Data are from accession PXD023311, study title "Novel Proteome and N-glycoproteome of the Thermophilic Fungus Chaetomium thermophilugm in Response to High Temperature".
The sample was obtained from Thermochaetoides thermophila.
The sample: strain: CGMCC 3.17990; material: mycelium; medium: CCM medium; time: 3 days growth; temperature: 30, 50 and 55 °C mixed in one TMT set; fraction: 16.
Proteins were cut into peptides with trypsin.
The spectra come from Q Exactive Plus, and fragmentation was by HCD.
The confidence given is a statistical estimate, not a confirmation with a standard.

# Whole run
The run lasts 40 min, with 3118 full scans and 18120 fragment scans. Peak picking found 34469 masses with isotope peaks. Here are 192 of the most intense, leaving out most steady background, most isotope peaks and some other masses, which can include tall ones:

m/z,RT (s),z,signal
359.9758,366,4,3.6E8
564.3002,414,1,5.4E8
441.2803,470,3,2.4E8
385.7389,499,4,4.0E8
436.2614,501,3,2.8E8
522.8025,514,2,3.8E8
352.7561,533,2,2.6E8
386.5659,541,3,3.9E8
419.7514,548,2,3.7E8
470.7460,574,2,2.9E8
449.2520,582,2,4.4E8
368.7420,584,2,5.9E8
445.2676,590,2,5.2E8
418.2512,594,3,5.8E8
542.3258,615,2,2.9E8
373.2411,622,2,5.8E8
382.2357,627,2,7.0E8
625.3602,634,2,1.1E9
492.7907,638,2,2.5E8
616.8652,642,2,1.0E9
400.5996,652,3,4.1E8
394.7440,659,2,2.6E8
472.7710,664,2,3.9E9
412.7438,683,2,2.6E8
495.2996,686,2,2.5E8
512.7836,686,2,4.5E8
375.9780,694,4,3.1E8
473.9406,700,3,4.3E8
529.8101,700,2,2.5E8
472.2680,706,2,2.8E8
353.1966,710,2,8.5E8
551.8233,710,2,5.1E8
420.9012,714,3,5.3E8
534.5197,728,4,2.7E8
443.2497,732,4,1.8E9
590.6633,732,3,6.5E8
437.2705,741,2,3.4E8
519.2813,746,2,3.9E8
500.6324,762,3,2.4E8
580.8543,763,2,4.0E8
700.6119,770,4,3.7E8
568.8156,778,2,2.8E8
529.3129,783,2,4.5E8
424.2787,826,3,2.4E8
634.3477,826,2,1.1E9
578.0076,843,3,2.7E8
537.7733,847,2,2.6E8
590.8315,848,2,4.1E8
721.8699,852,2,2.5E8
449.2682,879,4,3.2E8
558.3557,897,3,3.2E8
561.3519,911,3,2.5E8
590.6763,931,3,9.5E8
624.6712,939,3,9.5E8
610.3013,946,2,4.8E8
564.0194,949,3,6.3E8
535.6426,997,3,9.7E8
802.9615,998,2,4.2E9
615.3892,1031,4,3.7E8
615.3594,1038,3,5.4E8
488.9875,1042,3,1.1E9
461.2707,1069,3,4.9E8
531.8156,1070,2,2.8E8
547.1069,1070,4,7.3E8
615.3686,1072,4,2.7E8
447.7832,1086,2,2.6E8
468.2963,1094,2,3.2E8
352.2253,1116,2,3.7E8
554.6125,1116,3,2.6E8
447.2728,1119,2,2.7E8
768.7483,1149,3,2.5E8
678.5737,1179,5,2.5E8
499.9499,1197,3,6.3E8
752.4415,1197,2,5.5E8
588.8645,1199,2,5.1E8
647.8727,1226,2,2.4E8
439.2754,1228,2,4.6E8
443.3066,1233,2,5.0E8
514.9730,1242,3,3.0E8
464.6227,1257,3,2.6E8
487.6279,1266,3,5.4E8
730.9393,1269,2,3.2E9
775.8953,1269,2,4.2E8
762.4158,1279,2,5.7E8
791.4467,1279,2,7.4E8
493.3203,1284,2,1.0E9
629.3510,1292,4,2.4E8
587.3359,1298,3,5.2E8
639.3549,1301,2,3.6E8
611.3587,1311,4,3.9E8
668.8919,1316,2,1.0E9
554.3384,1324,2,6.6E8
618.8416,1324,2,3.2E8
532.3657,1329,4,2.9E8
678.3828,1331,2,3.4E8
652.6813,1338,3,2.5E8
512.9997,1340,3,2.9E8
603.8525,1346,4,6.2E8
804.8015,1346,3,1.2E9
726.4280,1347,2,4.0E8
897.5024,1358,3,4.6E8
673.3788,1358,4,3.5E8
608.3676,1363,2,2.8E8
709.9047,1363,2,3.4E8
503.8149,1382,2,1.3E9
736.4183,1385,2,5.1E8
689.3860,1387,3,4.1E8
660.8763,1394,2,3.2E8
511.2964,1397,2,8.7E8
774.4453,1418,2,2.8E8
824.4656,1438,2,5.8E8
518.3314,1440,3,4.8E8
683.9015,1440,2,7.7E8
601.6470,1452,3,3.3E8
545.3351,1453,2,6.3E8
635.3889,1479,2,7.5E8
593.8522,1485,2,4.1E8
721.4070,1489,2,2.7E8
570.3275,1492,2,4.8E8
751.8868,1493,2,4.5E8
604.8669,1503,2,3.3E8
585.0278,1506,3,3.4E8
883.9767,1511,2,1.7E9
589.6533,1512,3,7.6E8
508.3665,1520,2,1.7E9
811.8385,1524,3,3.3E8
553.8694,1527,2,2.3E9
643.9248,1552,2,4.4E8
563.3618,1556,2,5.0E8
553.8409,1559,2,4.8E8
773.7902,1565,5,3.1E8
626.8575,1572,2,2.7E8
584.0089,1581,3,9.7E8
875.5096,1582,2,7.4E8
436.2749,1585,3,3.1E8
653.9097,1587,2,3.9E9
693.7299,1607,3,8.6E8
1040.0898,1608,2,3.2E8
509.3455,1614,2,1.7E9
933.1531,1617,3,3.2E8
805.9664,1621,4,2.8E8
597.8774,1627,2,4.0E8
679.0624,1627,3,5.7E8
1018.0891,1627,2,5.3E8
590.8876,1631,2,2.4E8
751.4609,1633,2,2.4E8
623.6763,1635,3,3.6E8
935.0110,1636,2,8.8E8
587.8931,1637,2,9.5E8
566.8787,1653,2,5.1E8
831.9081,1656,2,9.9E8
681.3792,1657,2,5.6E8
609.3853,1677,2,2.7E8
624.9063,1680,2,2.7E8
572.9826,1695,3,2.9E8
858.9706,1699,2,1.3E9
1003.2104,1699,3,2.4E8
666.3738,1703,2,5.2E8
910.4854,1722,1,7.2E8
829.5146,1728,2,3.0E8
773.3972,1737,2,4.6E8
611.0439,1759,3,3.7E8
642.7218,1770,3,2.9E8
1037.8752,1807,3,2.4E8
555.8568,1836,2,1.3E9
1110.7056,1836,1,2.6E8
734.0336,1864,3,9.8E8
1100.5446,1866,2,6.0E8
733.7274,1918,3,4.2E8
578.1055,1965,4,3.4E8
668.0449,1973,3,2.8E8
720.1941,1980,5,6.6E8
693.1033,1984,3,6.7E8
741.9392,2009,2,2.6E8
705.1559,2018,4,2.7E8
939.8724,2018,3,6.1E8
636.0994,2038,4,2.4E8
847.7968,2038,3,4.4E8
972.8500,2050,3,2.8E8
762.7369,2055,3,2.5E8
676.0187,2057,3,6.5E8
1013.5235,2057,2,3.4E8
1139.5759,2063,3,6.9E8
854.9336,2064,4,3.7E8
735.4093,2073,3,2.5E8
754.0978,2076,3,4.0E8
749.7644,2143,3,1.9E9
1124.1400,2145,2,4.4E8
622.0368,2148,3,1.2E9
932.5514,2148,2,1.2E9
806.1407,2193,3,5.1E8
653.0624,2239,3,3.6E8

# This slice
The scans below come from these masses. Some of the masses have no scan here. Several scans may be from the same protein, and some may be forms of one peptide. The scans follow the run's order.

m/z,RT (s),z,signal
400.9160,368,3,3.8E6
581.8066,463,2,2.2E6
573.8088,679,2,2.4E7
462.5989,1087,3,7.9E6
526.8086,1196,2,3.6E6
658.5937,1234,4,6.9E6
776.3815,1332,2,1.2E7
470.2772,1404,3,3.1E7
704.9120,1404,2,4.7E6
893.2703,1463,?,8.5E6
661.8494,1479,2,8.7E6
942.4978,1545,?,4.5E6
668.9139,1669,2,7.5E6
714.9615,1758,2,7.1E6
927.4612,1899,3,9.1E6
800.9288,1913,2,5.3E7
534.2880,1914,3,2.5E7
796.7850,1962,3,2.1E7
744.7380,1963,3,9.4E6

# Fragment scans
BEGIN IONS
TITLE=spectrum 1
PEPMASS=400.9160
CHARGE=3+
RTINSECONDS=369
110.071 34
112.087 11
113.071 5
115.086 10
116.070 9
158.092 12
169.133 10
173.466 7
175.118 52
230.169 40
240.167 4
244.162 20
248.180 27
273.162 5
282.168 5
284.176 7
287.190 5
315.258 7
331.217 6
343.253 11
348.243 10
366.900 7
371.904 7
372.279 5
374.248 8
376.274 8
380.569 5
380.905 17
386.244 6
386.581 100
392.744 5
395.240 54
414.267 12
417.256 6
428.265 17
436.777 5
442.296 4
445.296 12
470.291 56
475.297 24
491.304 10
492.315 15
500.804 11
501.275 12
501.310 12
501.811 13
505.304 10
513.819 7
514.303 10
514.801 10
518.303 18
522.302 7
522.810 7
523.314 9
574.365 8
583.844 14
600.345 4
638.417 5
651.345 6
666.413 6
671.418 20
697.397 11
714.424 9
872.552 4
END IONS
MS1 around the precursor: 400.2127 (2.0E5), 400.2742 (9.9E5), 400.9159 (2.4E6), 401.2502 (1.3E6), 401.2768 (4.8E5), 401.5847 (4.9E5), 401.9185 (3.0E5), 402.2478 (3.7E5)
Proposed sequence: [TMT6plex]-LEELRRR
Assignment confidence: 0.30
Other possibilities: anything else [0.70]
Explained peaks: y3-NH3 (470.291); p-NH3+++ (395.240); y1 (175.118); cleaved tag (230.169); y3++ (244.162); y1-NH3 (158.092); b1 (343.253); immonium R-NH3 (112.087); b6-NH3++ (505.304); b4 (714.424); a1 (315.258); b6++ (513.819); y2 (331.217)

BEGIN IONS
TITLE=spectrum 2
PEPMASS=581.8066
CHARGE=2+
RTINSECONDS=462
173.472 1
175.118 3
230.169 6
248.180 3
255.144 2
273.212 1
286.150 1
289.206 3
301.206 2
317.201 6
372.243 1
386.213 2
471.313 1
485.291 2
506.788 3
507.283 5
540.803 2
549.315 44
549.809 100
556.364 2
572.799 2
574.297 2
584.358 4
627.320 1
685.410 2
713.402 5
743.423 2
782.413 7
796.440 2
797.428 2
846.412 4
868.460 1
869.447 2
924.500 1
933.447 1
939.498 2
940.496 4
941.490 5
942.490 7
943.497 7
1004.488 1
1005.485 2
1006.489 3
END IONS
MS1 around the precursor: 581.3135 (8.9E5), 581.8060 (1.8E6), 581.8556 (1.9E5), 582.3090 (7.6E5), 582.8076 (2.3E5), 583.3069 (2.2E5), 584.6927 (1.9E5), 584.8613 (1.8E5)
Proposed sequence: [TMT6plex]-SPAVEM[Oxidation]QR
Assignment confidence: 0.90
Explained peaks: p-CH4SO++ (549.809); y7-CH4SO (782.413); b1 (317.201); cleaved tag (230.169); b5 (713.402); b4 (584.358); y7 (846.412); y1 (175.118); a1 (289.206); b3 (485.291); a4 (556.364); b6-CH4SO (796.440); a5 (685.410); y3-CH4SO (386.213); p-H2O++ (572.799); y2-NH3 (286.150); b7-CH4SO (924.500)

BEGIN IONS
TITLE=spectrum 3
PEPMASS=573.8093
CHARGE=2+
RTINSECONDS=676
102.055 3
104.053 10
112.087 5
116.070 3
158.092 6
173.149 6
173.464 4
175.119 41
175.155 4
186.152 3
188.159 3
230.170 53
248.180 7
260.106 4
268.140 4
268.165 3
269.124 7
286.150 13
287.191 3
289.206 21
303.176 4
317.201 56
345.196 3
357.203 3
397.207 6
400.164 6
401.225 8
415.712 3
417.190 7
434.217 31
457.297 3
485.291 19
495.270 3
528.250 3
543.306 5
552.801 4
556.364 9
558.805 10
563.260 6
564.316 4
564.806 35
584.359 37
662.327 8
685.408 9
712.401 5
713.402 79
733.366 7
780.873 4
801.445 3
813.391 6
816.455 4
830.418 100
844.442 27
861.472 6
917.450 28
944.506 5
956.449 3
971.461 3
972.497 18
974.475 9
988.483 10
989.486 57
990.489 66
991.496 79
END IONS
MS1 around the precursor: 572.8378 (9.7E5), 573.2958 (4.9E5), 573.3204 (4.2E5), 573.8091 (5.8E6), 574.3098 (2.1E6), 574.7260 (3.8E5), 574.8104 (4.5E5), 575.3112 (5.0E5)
Compared with scan 2, this peptide measures about 15.99 Da lighter. Recurring here: scan 2's b1, b3, b4, b5 and y1. Moved by the same mass: scan 2's y7 to 830.418.
Proposed sequence: [TMT6plex]-SPAVEMQR
Assignment confidence: 0.99
Explained peaks: y7 (830.418); b5 (713.402); b1 (317.201); cleaved tag (230.170); y1 (175.119); b4 (584.359); p-H2O++ (564.806); y3 (434.217); b6 (844.442); a1 (289.206); b3 (485.291); b7 (972.497); y2-NH3 (286.150); immonium M (104.053); a5 (685.408); a4 (556.364); y5 (662.327); y3-NH3 (417.190); y6 (733.366); y7-NH3 (813.391); internal PAVE (397.207); y1-NH3 (158.092); y4 (563.260); a7 (944.506); immonium R-NH3 (112.087); internal MQ (260.106); y2 (303.176); y7++ (415.712); a3 (457.297); internal PAV (268.165); immonium E (102.055); internal PAVEM (528.250)

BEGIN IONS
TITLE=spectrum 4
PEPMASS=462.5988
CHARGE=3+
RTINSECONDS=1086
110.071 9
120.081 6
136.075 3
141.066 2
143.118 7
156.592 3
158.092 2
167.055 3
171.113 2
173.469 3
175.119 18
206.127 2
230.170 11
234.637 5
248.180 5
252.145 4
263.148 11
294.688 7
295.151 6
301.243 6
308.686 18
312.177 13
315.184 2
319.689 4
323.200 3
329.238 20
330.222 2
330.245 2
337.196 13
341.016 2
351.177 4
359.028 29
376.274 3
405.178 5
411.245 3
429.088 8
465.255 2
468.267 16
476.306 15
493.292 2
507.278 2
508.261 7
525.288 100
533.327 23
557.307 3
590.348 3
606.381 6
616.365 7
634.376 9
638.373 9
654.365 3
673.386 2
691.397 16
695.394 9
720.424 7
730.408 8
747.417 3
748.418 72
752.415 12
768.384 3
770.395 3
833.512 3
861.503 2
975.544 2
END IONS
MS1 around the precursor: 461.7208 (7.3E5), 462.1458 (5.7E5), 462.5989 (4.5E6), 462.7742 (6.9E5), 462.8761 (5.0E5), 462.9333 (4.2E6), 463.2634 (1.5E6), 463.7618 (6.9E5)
Proposed sequence: [TMT6plex]-VFGTGGLGGVHR
Assignment confidence: 0.99
Explained peaks: y5 (525.288); b6 (748.418); b3 (533.327); b1 (329.238); y1 (175.119); y4 (468.267); b5 (691.397); b2 (476.306); y2 (312.177); y8 (752.415); cleaved tag (230.170); y5++ (263.148); b4 (634.376); immonium H (110.071); y7 (695.394); y6 (638.373); b6-H2O (730.408); internal GL-CO (143.118); a6 (720.424); y5-NH3 (508.261); b4-H2O (616.365); immonium F (120.081); y2-NH3 (295.151); a1 (301.243); a4 (606.381); y4++ (234.637); y6++ (319.689); internal GGVH (351.177); y3 (411.245); y2++ (156.592); a7 (833.512); b5-H2O (673.386); b7 (861.503); internal GL (171.113); y3++ (206.127); b9 (975.544); y1-NH3 (158.092)

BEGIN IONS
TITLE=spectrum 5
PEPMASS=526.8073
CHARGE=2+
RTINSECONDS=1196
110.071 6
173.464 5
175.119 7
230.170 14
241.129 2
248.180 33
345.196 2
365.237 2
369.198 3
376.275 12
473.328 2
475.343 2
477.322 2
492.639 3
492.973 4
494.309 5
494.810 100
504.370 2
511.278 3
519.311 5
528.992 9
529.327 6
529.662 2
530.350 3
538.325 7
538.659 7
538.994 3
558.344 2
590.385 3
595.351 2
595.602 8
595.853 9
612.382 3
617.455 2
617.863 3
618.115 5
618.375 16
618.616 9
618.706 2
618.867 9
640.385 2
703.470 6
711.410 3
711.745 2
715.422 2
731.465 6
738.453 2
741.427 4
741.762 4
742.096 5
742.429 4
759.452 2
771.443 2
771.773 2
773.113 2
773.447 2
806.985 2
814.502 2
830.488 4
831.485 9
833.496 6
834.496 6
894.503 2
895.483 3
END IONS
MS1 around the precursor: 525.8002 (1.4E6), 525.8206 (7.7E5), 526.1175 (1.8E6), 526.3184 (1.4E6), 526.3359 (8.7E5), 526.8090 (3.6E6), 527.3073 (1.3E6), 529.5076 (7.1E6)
Proposed sequence: [TMT6plex]-FAAVIM[Oxidation]R
Assignment confidence: 0.90
Explained peaks: p-CH4SO++ (494.810); b4 (618.375); cleaved tag (230.170); y1 (175.119); b5 (731.465); a5 (703.470); b3 (519.311); y6-CH4SO (612.382); a4 (590.385); b6-CH4SO (814.502)

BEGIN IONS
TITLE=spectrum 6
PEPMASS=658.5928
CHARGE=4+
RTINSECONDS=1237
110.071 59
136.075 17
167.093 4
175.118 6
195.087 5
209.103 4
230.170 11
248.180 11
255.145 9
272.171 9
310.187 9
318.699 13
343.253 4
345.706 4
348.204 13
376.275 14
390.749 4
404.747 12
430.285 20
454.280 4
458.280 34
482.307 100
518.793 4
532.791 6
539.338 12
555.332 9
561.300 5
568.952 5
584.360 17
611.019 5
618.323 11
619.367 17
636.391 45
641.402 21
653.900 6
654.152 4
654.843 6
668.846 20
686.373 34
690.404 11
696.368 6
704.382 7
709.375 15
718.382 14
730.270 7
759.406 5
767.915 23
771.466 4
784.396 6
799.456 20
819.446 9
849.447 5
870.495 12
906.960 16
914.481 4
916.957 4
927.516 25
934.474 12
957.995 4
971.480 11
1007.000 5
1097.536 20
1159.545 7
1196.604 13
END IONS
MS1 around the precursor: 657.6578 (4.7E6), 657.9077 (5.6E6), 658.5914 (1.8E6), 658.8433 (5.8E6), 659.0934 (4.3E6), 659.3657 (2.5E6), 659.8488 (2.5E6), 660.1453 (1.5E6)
Proposed sequence: [TMT6plex]-IDPMIAGHGNTVVYDEAHPLPR
Assignment confidence: 0.99
Explained peaks: y4 (482.307); immonium H (110.071); b2 (458.280); b4 (686.373); b7 (927.516); b13++ (767.915); b11++ (668.846); a2 (430.285); y9 (1097.536); b5 (799.456); immonium Y (136.075); y5 (619.367); b15++ (906.960); b12-H2O++ (709.375); b12++ (718.382); internal HPL (348.204); y10 (1196.604); b6 (870.495); y8 (934.474); b10++ (618.323); y6 (690.404); b16++ (971.480); cleaved tag (230.170); b3 (555.332); y7 (819.446); y2-NH3 (255.145); y2 (272.171); y5++ (310.187); y1 (175.118); b8++ (532.791); y14++ (784.396); b13-NH3++ (759.406); b9++ (561.300); internal GH (195.087); b17++ (1007.000); y15+++ (568.952); b14++ (849.447); a5 (771.466); y17++ (916.957); internal AH (209.103); b1 (343.253); y6++ (345.706); internal GH-CO (167.093)

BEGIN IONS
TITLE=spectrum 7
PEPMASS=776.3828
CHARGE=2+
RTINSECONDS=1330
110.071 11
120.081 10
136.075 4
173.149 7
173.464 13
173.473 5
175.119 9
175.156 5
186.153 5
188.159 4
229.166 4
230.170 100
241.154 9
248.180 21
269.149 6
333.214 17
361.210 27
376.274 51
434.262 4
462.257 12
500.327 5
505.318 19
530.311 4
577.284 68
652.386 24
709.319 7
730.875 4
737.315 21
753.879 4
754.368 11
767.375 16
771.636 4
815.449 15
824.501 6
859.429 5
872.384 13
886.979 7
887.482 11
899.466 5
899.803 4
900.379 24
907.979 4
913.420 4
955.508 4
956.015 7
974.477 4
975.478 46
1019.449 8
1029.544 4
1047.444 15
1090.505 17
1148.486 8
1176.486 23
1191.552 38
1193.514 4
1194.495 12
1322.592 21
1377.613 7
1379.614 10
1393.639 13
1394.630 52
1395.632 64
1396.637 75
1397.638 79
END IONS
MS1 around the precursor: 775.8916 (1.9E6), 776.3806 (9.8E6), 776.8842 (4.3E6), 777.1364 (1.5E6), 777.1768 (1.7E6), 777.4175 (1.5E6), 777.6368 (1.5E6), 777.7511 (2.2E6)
Proposed sequence: [TMT6plex]-MTDC[Carbamidomethyl]YFEK[TMT6plex]
Assignment confidence: 0.99
Explained peaks: cleaved tag (230.170); b3 (577.284); y1 (376.274); y5 (975.478); y7 (1191.552); b1 (361.210); y3 (652.386); b5 (900.379); b7 (1176.486); b4 (737.315); y2 (505.318); y6 (1090.505); a1 (333.214); p-H2O++ (767.375); y4 (815.449); b6 (1047.444); a5 (872.384); b2 (462.257); immonium F (120.081); a6 (1019.449); a7 (1148.486); a4 (709.319); immonium Y (136.075); a2 (434.262)

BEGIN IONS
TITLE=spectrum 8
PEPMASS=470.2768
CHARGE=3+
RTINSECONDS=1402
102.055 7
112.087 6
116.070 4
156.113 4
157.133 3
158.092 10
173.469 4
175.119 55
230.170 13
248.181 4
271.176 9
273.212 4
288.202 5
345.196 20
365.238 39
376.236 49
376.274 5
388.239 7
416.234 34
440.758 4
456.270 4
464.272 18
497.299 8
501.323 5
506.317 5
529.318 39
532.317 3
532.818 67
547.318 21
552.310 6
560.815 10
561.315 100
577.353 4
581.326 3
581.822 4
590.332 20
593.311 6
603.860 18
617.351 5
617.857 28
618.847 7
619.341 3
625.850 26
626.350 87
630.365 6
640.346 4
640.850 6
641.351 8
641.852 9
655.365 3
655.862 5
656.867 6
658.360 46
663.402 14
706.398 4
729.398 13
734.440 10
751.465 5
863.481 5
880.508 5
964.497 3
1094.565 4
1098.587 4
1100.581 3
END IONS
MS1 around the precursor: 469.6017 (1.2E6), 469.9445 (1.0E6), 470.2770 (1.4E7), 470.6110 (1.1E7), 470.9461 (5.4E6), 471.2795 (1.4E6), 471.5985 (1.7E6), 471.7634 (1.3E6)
Proposed sequence: [TMT6plex]-DAITQFQK[TMT6plex]
Assignment confidence: 0.95
Explained peaks: y7++ (532.818); b3 (529.318); b2 (416.234); b1 (345.196); p-H2O+++ (464.272); cleaved tag (230.170); y6++ (497.299); a2 (388.239); b4 (630.365); a3 (501.323); y5-NH3 (863.481); y5 (880.508); y1 (376.274); y5++ (440.758)

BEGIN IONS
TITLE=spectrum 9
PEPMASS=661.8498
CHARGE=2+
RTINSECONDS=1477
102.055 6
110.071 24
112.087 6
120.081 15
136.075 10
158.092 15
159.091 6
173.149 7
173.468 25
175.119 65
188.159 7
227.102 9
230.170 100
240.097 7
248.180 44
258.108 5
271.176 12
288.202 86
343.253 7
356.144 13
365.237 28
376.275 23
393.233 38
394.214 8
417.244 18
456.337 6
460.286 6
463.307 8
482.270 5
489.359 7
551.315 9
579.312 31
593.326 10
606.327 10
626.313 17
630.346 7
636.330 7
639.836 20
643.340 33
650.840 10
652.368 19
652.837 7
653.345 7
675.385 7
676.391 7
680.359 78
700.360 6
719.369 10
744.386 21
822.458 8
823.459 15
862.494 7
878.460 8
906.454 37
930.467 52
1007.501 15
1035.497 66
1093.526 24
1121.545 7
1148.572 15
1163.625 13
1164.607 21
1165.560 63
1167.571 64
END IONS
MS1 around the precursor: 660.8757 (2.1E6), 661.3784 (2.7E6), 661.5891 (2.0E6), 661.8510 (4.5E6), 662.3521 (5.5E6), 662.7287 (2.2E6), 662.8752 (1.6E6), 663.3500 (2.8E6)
Proposed sequence: [TMT6plex]-YWTPEELR
Assignment confidence: 0.99
Explained peaks: cleaved tag (230.170); y2 (288.202); b3 (680.359); b6 (1035.497); y1 (175.119); y7 (930.467); b1 (393.233); b5 (906.454); y5 (643.340); b2 (579.312); a1 (365.237); y6 (744.386); a3 (652.368); y3 (417.244); y5-NH3 (626.313); a6 (1007.501); y1-NH3 (158.092); b7 (1148.572); internal PEE (356.144); y2-NH3 (271.176); immonium Y (136.075); internal PE (227.102); a2 (551.315); a5 (878.460); immonium E (102.055); immonium R-NH3 (112.087); immonium W (159.091)

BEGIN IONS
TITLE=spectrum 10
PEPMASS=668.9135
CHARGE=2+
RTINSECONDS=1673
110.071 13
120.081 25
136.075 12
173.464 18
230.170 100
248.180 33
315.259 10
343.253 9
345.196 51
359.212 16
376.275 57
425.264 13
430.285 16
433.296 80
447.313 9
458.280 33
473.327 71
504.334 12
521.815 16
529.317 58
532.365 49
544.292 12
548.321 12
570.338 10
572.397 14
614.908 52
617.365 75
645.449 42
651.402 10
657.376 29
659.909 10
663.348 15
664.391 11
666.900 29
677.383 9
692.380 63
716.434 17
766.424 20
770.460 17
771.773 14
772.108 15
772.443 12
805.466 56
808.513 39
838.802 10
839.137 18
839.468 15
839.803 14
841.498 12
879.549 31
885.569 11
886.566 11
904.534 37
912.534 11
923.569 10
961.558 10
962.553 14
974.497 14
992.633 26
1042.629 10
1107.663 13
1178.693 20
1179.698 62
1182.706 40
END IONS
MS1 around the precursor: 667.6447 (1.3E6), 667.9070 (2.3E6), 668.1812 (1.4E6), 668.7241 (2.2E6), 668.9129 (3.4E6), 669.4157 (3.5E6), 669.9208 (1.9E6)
Proposed sequence: [TMT6plex]-DLAYLVGK[TMT6plex]
Assignment confidence: 0.99
Explained peaks: cleaved tag (230.170); y2 (433.296); b4 (692.380); b3 (529.317); y1 (376.275); b5 (805.466); b1 (345.196); y3 (532.365); y4 (645.449); y5 (808.513); b6 (904.534); b2 (458.280); y6 (879.549); y7 (992.633); a2 (430.285); immonium Y (136.075); b7 (961.558); p-H2O++ (659.909)

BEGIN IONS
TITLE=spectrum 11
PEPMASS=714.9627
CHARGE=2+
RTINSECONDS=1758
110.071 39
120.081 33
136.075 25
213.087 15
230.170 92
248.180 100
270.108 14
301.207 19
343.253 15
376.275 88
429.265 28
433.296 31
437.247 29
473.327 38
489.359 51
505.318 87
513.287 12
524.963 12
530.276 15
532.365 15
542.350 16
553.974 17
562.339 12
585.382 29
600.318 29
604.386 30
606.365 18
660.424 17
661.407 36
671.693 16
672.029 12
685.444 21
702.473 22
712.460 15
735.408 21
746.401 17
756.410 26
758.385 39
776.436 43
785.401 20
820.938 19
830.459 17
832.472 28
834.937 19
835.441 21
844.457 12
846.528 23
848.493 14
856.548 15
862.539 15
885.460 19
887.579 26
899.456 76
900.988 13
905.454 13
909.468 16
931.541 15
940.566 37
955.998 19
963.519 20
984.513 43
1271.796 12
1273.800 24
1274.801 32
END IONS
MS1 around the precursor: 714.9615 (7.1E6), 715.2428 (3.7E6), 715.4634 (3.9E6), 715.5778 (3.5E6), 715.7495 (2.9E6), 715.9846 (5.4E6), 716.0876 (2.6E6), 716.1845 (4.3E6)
Proposed sequence: [TMT6plex]-AQIGLLDLK[TMT6plex]
Assignment confidence: 0.99
Explained peaks: cleaved tag (230.170); y1 (376.275); y2 (489.359); b7 (940.566); y3 (604.386); b2 (429.265); y6 (887.579); b1 (301.207); b3 (542.350); b5 (712.460)

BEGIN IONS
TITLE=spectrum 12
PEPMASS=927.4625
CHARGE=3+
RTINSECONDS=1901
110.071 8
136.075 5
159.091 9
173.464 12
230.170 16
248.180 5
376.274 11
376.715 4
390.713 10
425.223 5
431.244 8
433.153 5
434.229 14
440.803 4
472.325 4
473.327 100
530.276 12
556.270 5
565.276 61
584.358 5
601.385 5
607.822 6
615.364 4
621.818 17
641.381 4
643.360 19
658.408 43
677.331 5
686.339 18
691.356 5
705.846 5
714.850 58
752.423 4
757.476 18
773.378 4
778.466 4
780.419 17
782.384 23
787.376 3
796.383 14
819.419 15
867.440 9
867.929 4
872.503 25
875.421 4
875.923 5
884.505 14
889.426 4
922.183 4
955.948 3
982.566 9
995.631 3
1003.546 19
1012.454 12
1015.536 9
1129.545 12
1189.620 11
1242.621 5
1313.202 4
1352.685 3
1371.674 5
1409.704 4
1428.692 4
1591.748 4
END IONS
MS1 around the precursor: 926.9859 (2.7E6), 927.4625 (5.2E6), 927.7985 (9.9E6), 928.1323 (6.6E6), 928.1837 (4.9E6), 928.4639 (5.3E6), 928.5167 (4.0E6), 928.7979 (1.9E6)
Proposed sequence: [TMT6plex]-DGQLHSFDLEGYWMDVGQPK[TMT6plex]
Assignment confidence: 0.99
Explained peaks: y2 (473.327); b8++ (565.276); b11++ (714.850); y4 (658.408); y6 (872.503); y7 (1003.546); b4 (643.360); b10++ (686.339); y5 (757.476); b5 (780.419); b9++ (621.818); cleaved tag (230.170); b12++ (796.383); b6++ (434.229); b3 (530.276); b15++ (1012.454); b8 (1129.545); y8 (1189.620); y1 (376.274); b5++ (390.713); immonium W (159.091); immonium H (110.071); b11-H2O++ (705.846); b10 (1371.674); y3 (601.385); b6-H2O++ (425.223); immonium Y (136.075); y13-NH3++ 13C (875.923); y3-NH3 (584.358); b8-H2O++ (556.270); internal WMD (433.153); b9 (1242.621); b10-H2O++ (677.331); y10 (1409.704); b12 (1591.748); b13++ (889.426); y4-NH3 (641.381); y13-NH3++ (875.421); a5 (752.423); a4 (615.364); b11 (1428.692); b12-H2O++ (787.376); y9 (1352.685)
Looks chimeric with: [TMT6plex]-SNPYQPVPDFLSNVDK[TMT6plex]FK[TMT6plex] (3+), giving b2 (431.244); b4 (691.356); b5 (819.419); y4 (995.631); b7 (1015.536)

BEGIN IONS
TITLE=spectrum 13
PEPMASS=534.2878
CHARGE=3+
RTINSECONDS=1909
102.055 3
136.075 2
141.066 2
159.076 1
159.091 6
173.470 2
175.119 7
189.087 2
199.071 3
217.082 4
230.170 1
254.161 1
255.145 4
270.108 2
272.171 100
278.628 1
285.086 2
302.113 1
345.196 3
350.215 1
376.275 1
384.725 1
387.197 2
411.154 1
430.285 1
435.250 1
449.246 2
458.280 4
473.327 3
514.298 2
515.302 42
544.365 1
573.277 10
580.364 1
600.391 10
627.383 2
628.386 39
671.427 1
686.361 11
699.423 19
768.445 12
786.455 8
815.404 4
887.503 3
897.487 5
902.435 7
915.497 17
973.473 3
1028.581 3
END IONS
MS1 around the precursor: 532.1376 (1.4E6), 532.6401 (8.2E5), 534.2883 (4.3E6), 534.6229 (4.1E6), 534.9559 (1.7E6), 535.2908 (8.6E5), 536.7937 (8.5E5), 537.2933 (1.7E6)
Proposed sequence: [TMT6plex]-DLGIASELWDPR
Assignment confidence: 0.99
Explained peaks: y2 (272.171); b3 (515.302); b4 (628.386); b5 (699.423); b7 (915.497); b6-H2O (768.445); y5 (686.361); y4 (573.277); a4 (600.391); b6 (786.455); y1 (175.119); y7 (902.435); immonium W (159.091); b7-H2O (897.487); y6 (815.404); b2 (458.280); internal SE (217.082); y2-NH3 (255.145); a7 (887.503); b1 (345.196); internal SE-H2O (199.071); y8 (973.473); immonium E (102.055); b8 (1028.581); internal SE-CO (189.087); y3 (387.197); internal AS-H2O (141.066); a5 (671.427); y4-NH3++ (278.628); y2-H2O (254.161); internal AS (159.076); a2 (430.285); internal WD (302.113); cleaved tag (230.170)

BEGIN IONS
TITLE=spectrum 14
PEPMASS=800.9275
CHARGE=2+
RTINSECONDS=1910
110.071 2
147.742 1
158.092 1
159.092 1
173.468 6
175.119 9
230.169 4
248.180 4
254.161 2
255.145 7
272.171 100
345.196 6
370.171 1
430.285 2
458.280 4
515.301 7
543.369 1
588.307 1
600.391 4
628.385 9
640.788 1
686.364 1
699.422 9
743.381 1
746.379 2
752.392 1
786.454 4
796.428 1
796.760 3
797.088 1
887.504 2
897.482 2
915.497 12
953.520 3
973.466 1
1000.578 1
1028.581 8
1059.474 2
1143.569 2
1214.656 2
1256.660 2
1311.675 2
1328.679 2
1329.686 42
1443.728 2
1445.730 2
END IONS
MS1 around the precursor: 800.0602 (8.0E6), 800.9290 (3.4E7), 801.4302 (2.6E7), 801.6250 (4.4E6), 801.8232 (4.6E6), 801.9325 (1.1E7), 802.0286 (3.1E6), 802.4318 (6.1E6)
The same neutral mass as scan 13, at another charge and at about the same time. Shared peaks include that scan's b5, b6, b7, b8, y1, y2, y5 and y8.
Proposed sequence: [TMT6plex]-DLGIASELWDPR
Assignment confidence: 0.99
Explained peaks: y2 (272.171); b10 (1329.686); b7 (915.497); b4 (628.385); y1 (175.119); b5 (699.422); b8 (1028.581); b3 (515.301); y2-NH3 (255.145); b1 (345.196); b6 (786.454); cleaved tag (230.169); b2 (458.280); a4 (600.391); b9 (1214.656); b10-H2O (1311.675); a2 (430.285); b7-H2O (897.482); y2-H2O (254.161); a7 (887.504); y11 (1256.660); y10 (1143.569); y8 (973.466); immonium W (159.092); a8 (1000.578); y5 (686.364); y3-NH3 (370.171); y1-NH3 (158.092)

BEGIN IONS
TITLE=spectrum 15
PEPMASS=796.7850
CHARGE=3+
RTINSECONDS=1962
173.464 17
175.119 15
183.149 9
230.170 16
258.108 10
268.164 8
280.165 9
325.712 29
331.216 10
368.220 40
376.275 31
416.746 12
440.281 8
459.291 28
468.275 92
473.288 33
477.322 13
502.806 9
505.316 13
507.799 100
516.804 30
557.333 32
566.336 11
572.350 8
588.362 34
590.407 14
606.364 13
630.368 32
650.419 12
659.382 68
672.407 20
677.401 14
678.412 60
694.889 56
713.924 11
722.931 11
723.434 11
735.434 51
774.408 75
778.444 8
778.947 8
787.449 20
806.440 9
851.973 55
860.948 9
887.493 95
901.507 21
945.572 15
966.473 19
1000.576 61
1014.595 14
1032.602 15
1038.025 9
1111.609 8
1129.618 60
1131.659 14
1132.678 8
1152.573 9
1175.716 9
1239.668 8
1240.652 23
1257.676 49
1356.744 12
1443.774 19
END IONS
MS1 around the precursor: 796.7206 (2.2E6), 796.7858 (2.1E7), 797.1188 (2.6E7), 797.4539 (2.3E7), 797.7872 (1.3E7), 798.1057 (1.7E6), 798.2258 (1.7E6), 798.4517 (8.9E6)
Proposed sequence: [TMT6plex]-THPLGPLSVQEIIDSANLVR
Assignment confidence: 0.99
Explained peaks: b8-H2O++ (507.799); y8 (887.493); b2 (468.275); y7 (774.408); y6 (659.382); y9 (1000.576); b4 (678.412); y10 (1129.618); b11++ (694.889); b5 (735.434); y11 (1257.676); b5++ (368.220); b7++ (473.288); b10++ (630.368); b9-H2O++ (557.333); b8++ (516.804); y11-NH3 (1240.652); y13 (1443.774); cleaved tag (230.170); y1 (175.119); b7 (945.572); b8 (1032.602); b9 (1131.659); b8-H2O (1014.595); a4 (650.419); y12 (1356.744); b6++ (416.746); b9++ (566.336); b1 (331.216); internal QE (258.108); a2 (440.281); internal PLG (268.164); y5 (572.350); y11-H2O (1239.668); y10-H2O (1111.609)

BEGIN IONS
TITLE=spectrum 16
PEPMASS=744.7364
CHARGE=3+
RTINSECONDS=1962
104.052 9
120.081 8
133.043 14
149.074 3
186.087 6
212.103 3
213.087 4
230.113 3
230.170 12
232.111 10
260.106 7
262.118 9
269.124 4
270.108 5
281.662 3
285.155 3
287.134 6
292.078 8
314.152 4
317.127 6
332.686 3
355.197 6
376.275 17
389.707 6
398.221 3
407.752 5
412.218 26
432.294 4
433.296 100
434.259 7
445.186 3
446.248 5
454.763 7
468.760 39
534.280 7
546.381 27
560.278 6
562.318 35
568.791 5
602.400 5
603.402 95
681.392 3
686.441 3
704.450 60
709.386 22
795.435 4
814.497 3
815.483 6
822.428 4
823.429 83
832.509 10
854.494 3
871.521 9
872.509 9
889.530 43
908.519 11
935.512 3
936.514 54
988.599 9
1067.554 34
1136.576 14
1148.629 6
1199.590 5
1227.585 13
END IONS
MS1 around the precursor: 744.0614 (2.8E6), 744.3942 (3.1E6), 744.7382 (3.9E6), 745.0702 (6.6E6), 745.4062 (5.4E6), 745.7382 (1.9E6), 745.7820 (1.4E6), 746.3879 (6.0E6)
Proposed sequence: unassigned

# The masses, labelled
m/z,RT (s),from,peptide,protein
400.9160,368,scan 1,[TMT6plex]-LEELRRR (only a guess),-
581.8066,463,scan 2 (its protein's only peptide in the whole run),[TMT6plex]-SPAVEM[Oxidation]QR,Large ribosomal subunit protein mL45 (G0S113) (rests on one peptide)
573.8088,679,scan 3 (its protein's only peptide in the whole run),[TMT6plex]-SPAVEMQR,Large ribosomal subunit protein mL45 (G0S113) (rests on one peptide)
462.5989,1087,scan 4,[TMT6plex]-VFGTGGLGGVHR,Carbohydrate kinase PfkB domain-containing protein (G0SBN7)
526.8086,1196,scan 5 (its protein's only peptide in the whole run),[TMT6plex]-FAAVIM[Oxidation]R,Putative tata-box binding protein (G0SAL6) (rests on one peptide)
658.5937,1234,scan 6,[TMT6plex]-IDPMIAGHGNTVVYDEAHPLPR,Amine oxidase (G0S2D0)
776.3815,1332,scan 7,[TMT6plex]-MTDC[Carbamidomethyl]YFEK[TMT6plex],Mitochondrial genome maintenance protein MGM101 (G0S960)
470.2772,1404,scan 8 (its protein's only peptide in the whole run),[TMT6plex]-DAITQFQK[TMT6plex],Helicase-like protein (G0S541) (rests on one peptide)
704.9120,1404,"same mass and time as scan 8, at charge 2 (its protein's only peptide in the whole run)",[TMT6plex]-DAITQFQK[TMT6plex],Helicase-like protein (G0S541) (rests on one peptide)
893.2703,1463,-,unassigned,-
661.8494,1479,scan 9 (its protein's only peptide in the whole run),[TMT6plex]-YWTPEELR,Putative heme binding protein (G0S1Y5) (rests on one peptide)
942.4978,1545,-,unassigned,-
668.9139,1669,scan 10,[TMT6plex]-DLAYLVGK[TMT6plex],Carbohydrate kinase PfkB domain-containing protein (G0SBN7)
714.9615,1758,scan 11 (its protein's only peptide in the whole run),[TMT6plex]-AQIGLLDLK[TMT6plex],Putative 4-amino-4-deoxychorismate protein (G0SE87) (rests on one peptide)
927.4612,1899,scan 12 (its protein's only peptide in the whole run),[TMT6plex]-DGQLHSFDLEGYWMDVGQPK[TMT6plex],Mannose-1-phosphate guanyltransferase (G0SAH0) (rests on one peptide)
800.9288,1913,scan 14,[TMT6plex]-DLGIASELWDPR,Mitochondrial genome maintenance protein MGM101 (G0S960)
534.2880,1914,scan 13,[TMT6plex]-DLGIASELWDPR,Mitochondrial genome maintenance protein MGM101 (G0S960)
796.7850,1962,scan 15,[TMT6plex]-THPLGPLSVQEIIDSANLVR,Amine oxidase (G0S2D0)
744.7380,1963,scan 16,unassigned,-

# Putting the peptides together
- Scans 4 and 10: 2 peptides of Carbohydrate kinase PfkB domain-containing protein (CTHT_0054230, G0SBN7, Chaetomium thermophilum). These scans cover residues 118-125 and 149-160 of its 818 residues.
- Scans 6 and 15: 2 peptides of Amine oxidase (CTHT_0016800, G0S2D0, Chaetomium thermophilum). These scans cover residues 26-45 and 486-507 of its 1164 residues.
- Scans 7, 13 and 14: 2 peptides of Mitochondrial genome maintenance protein MGM101 (CTHT_0044670, G0S960, Chaetomium thermophilum). These scans cover residues 46-53 and 390-401 of its 447 residues.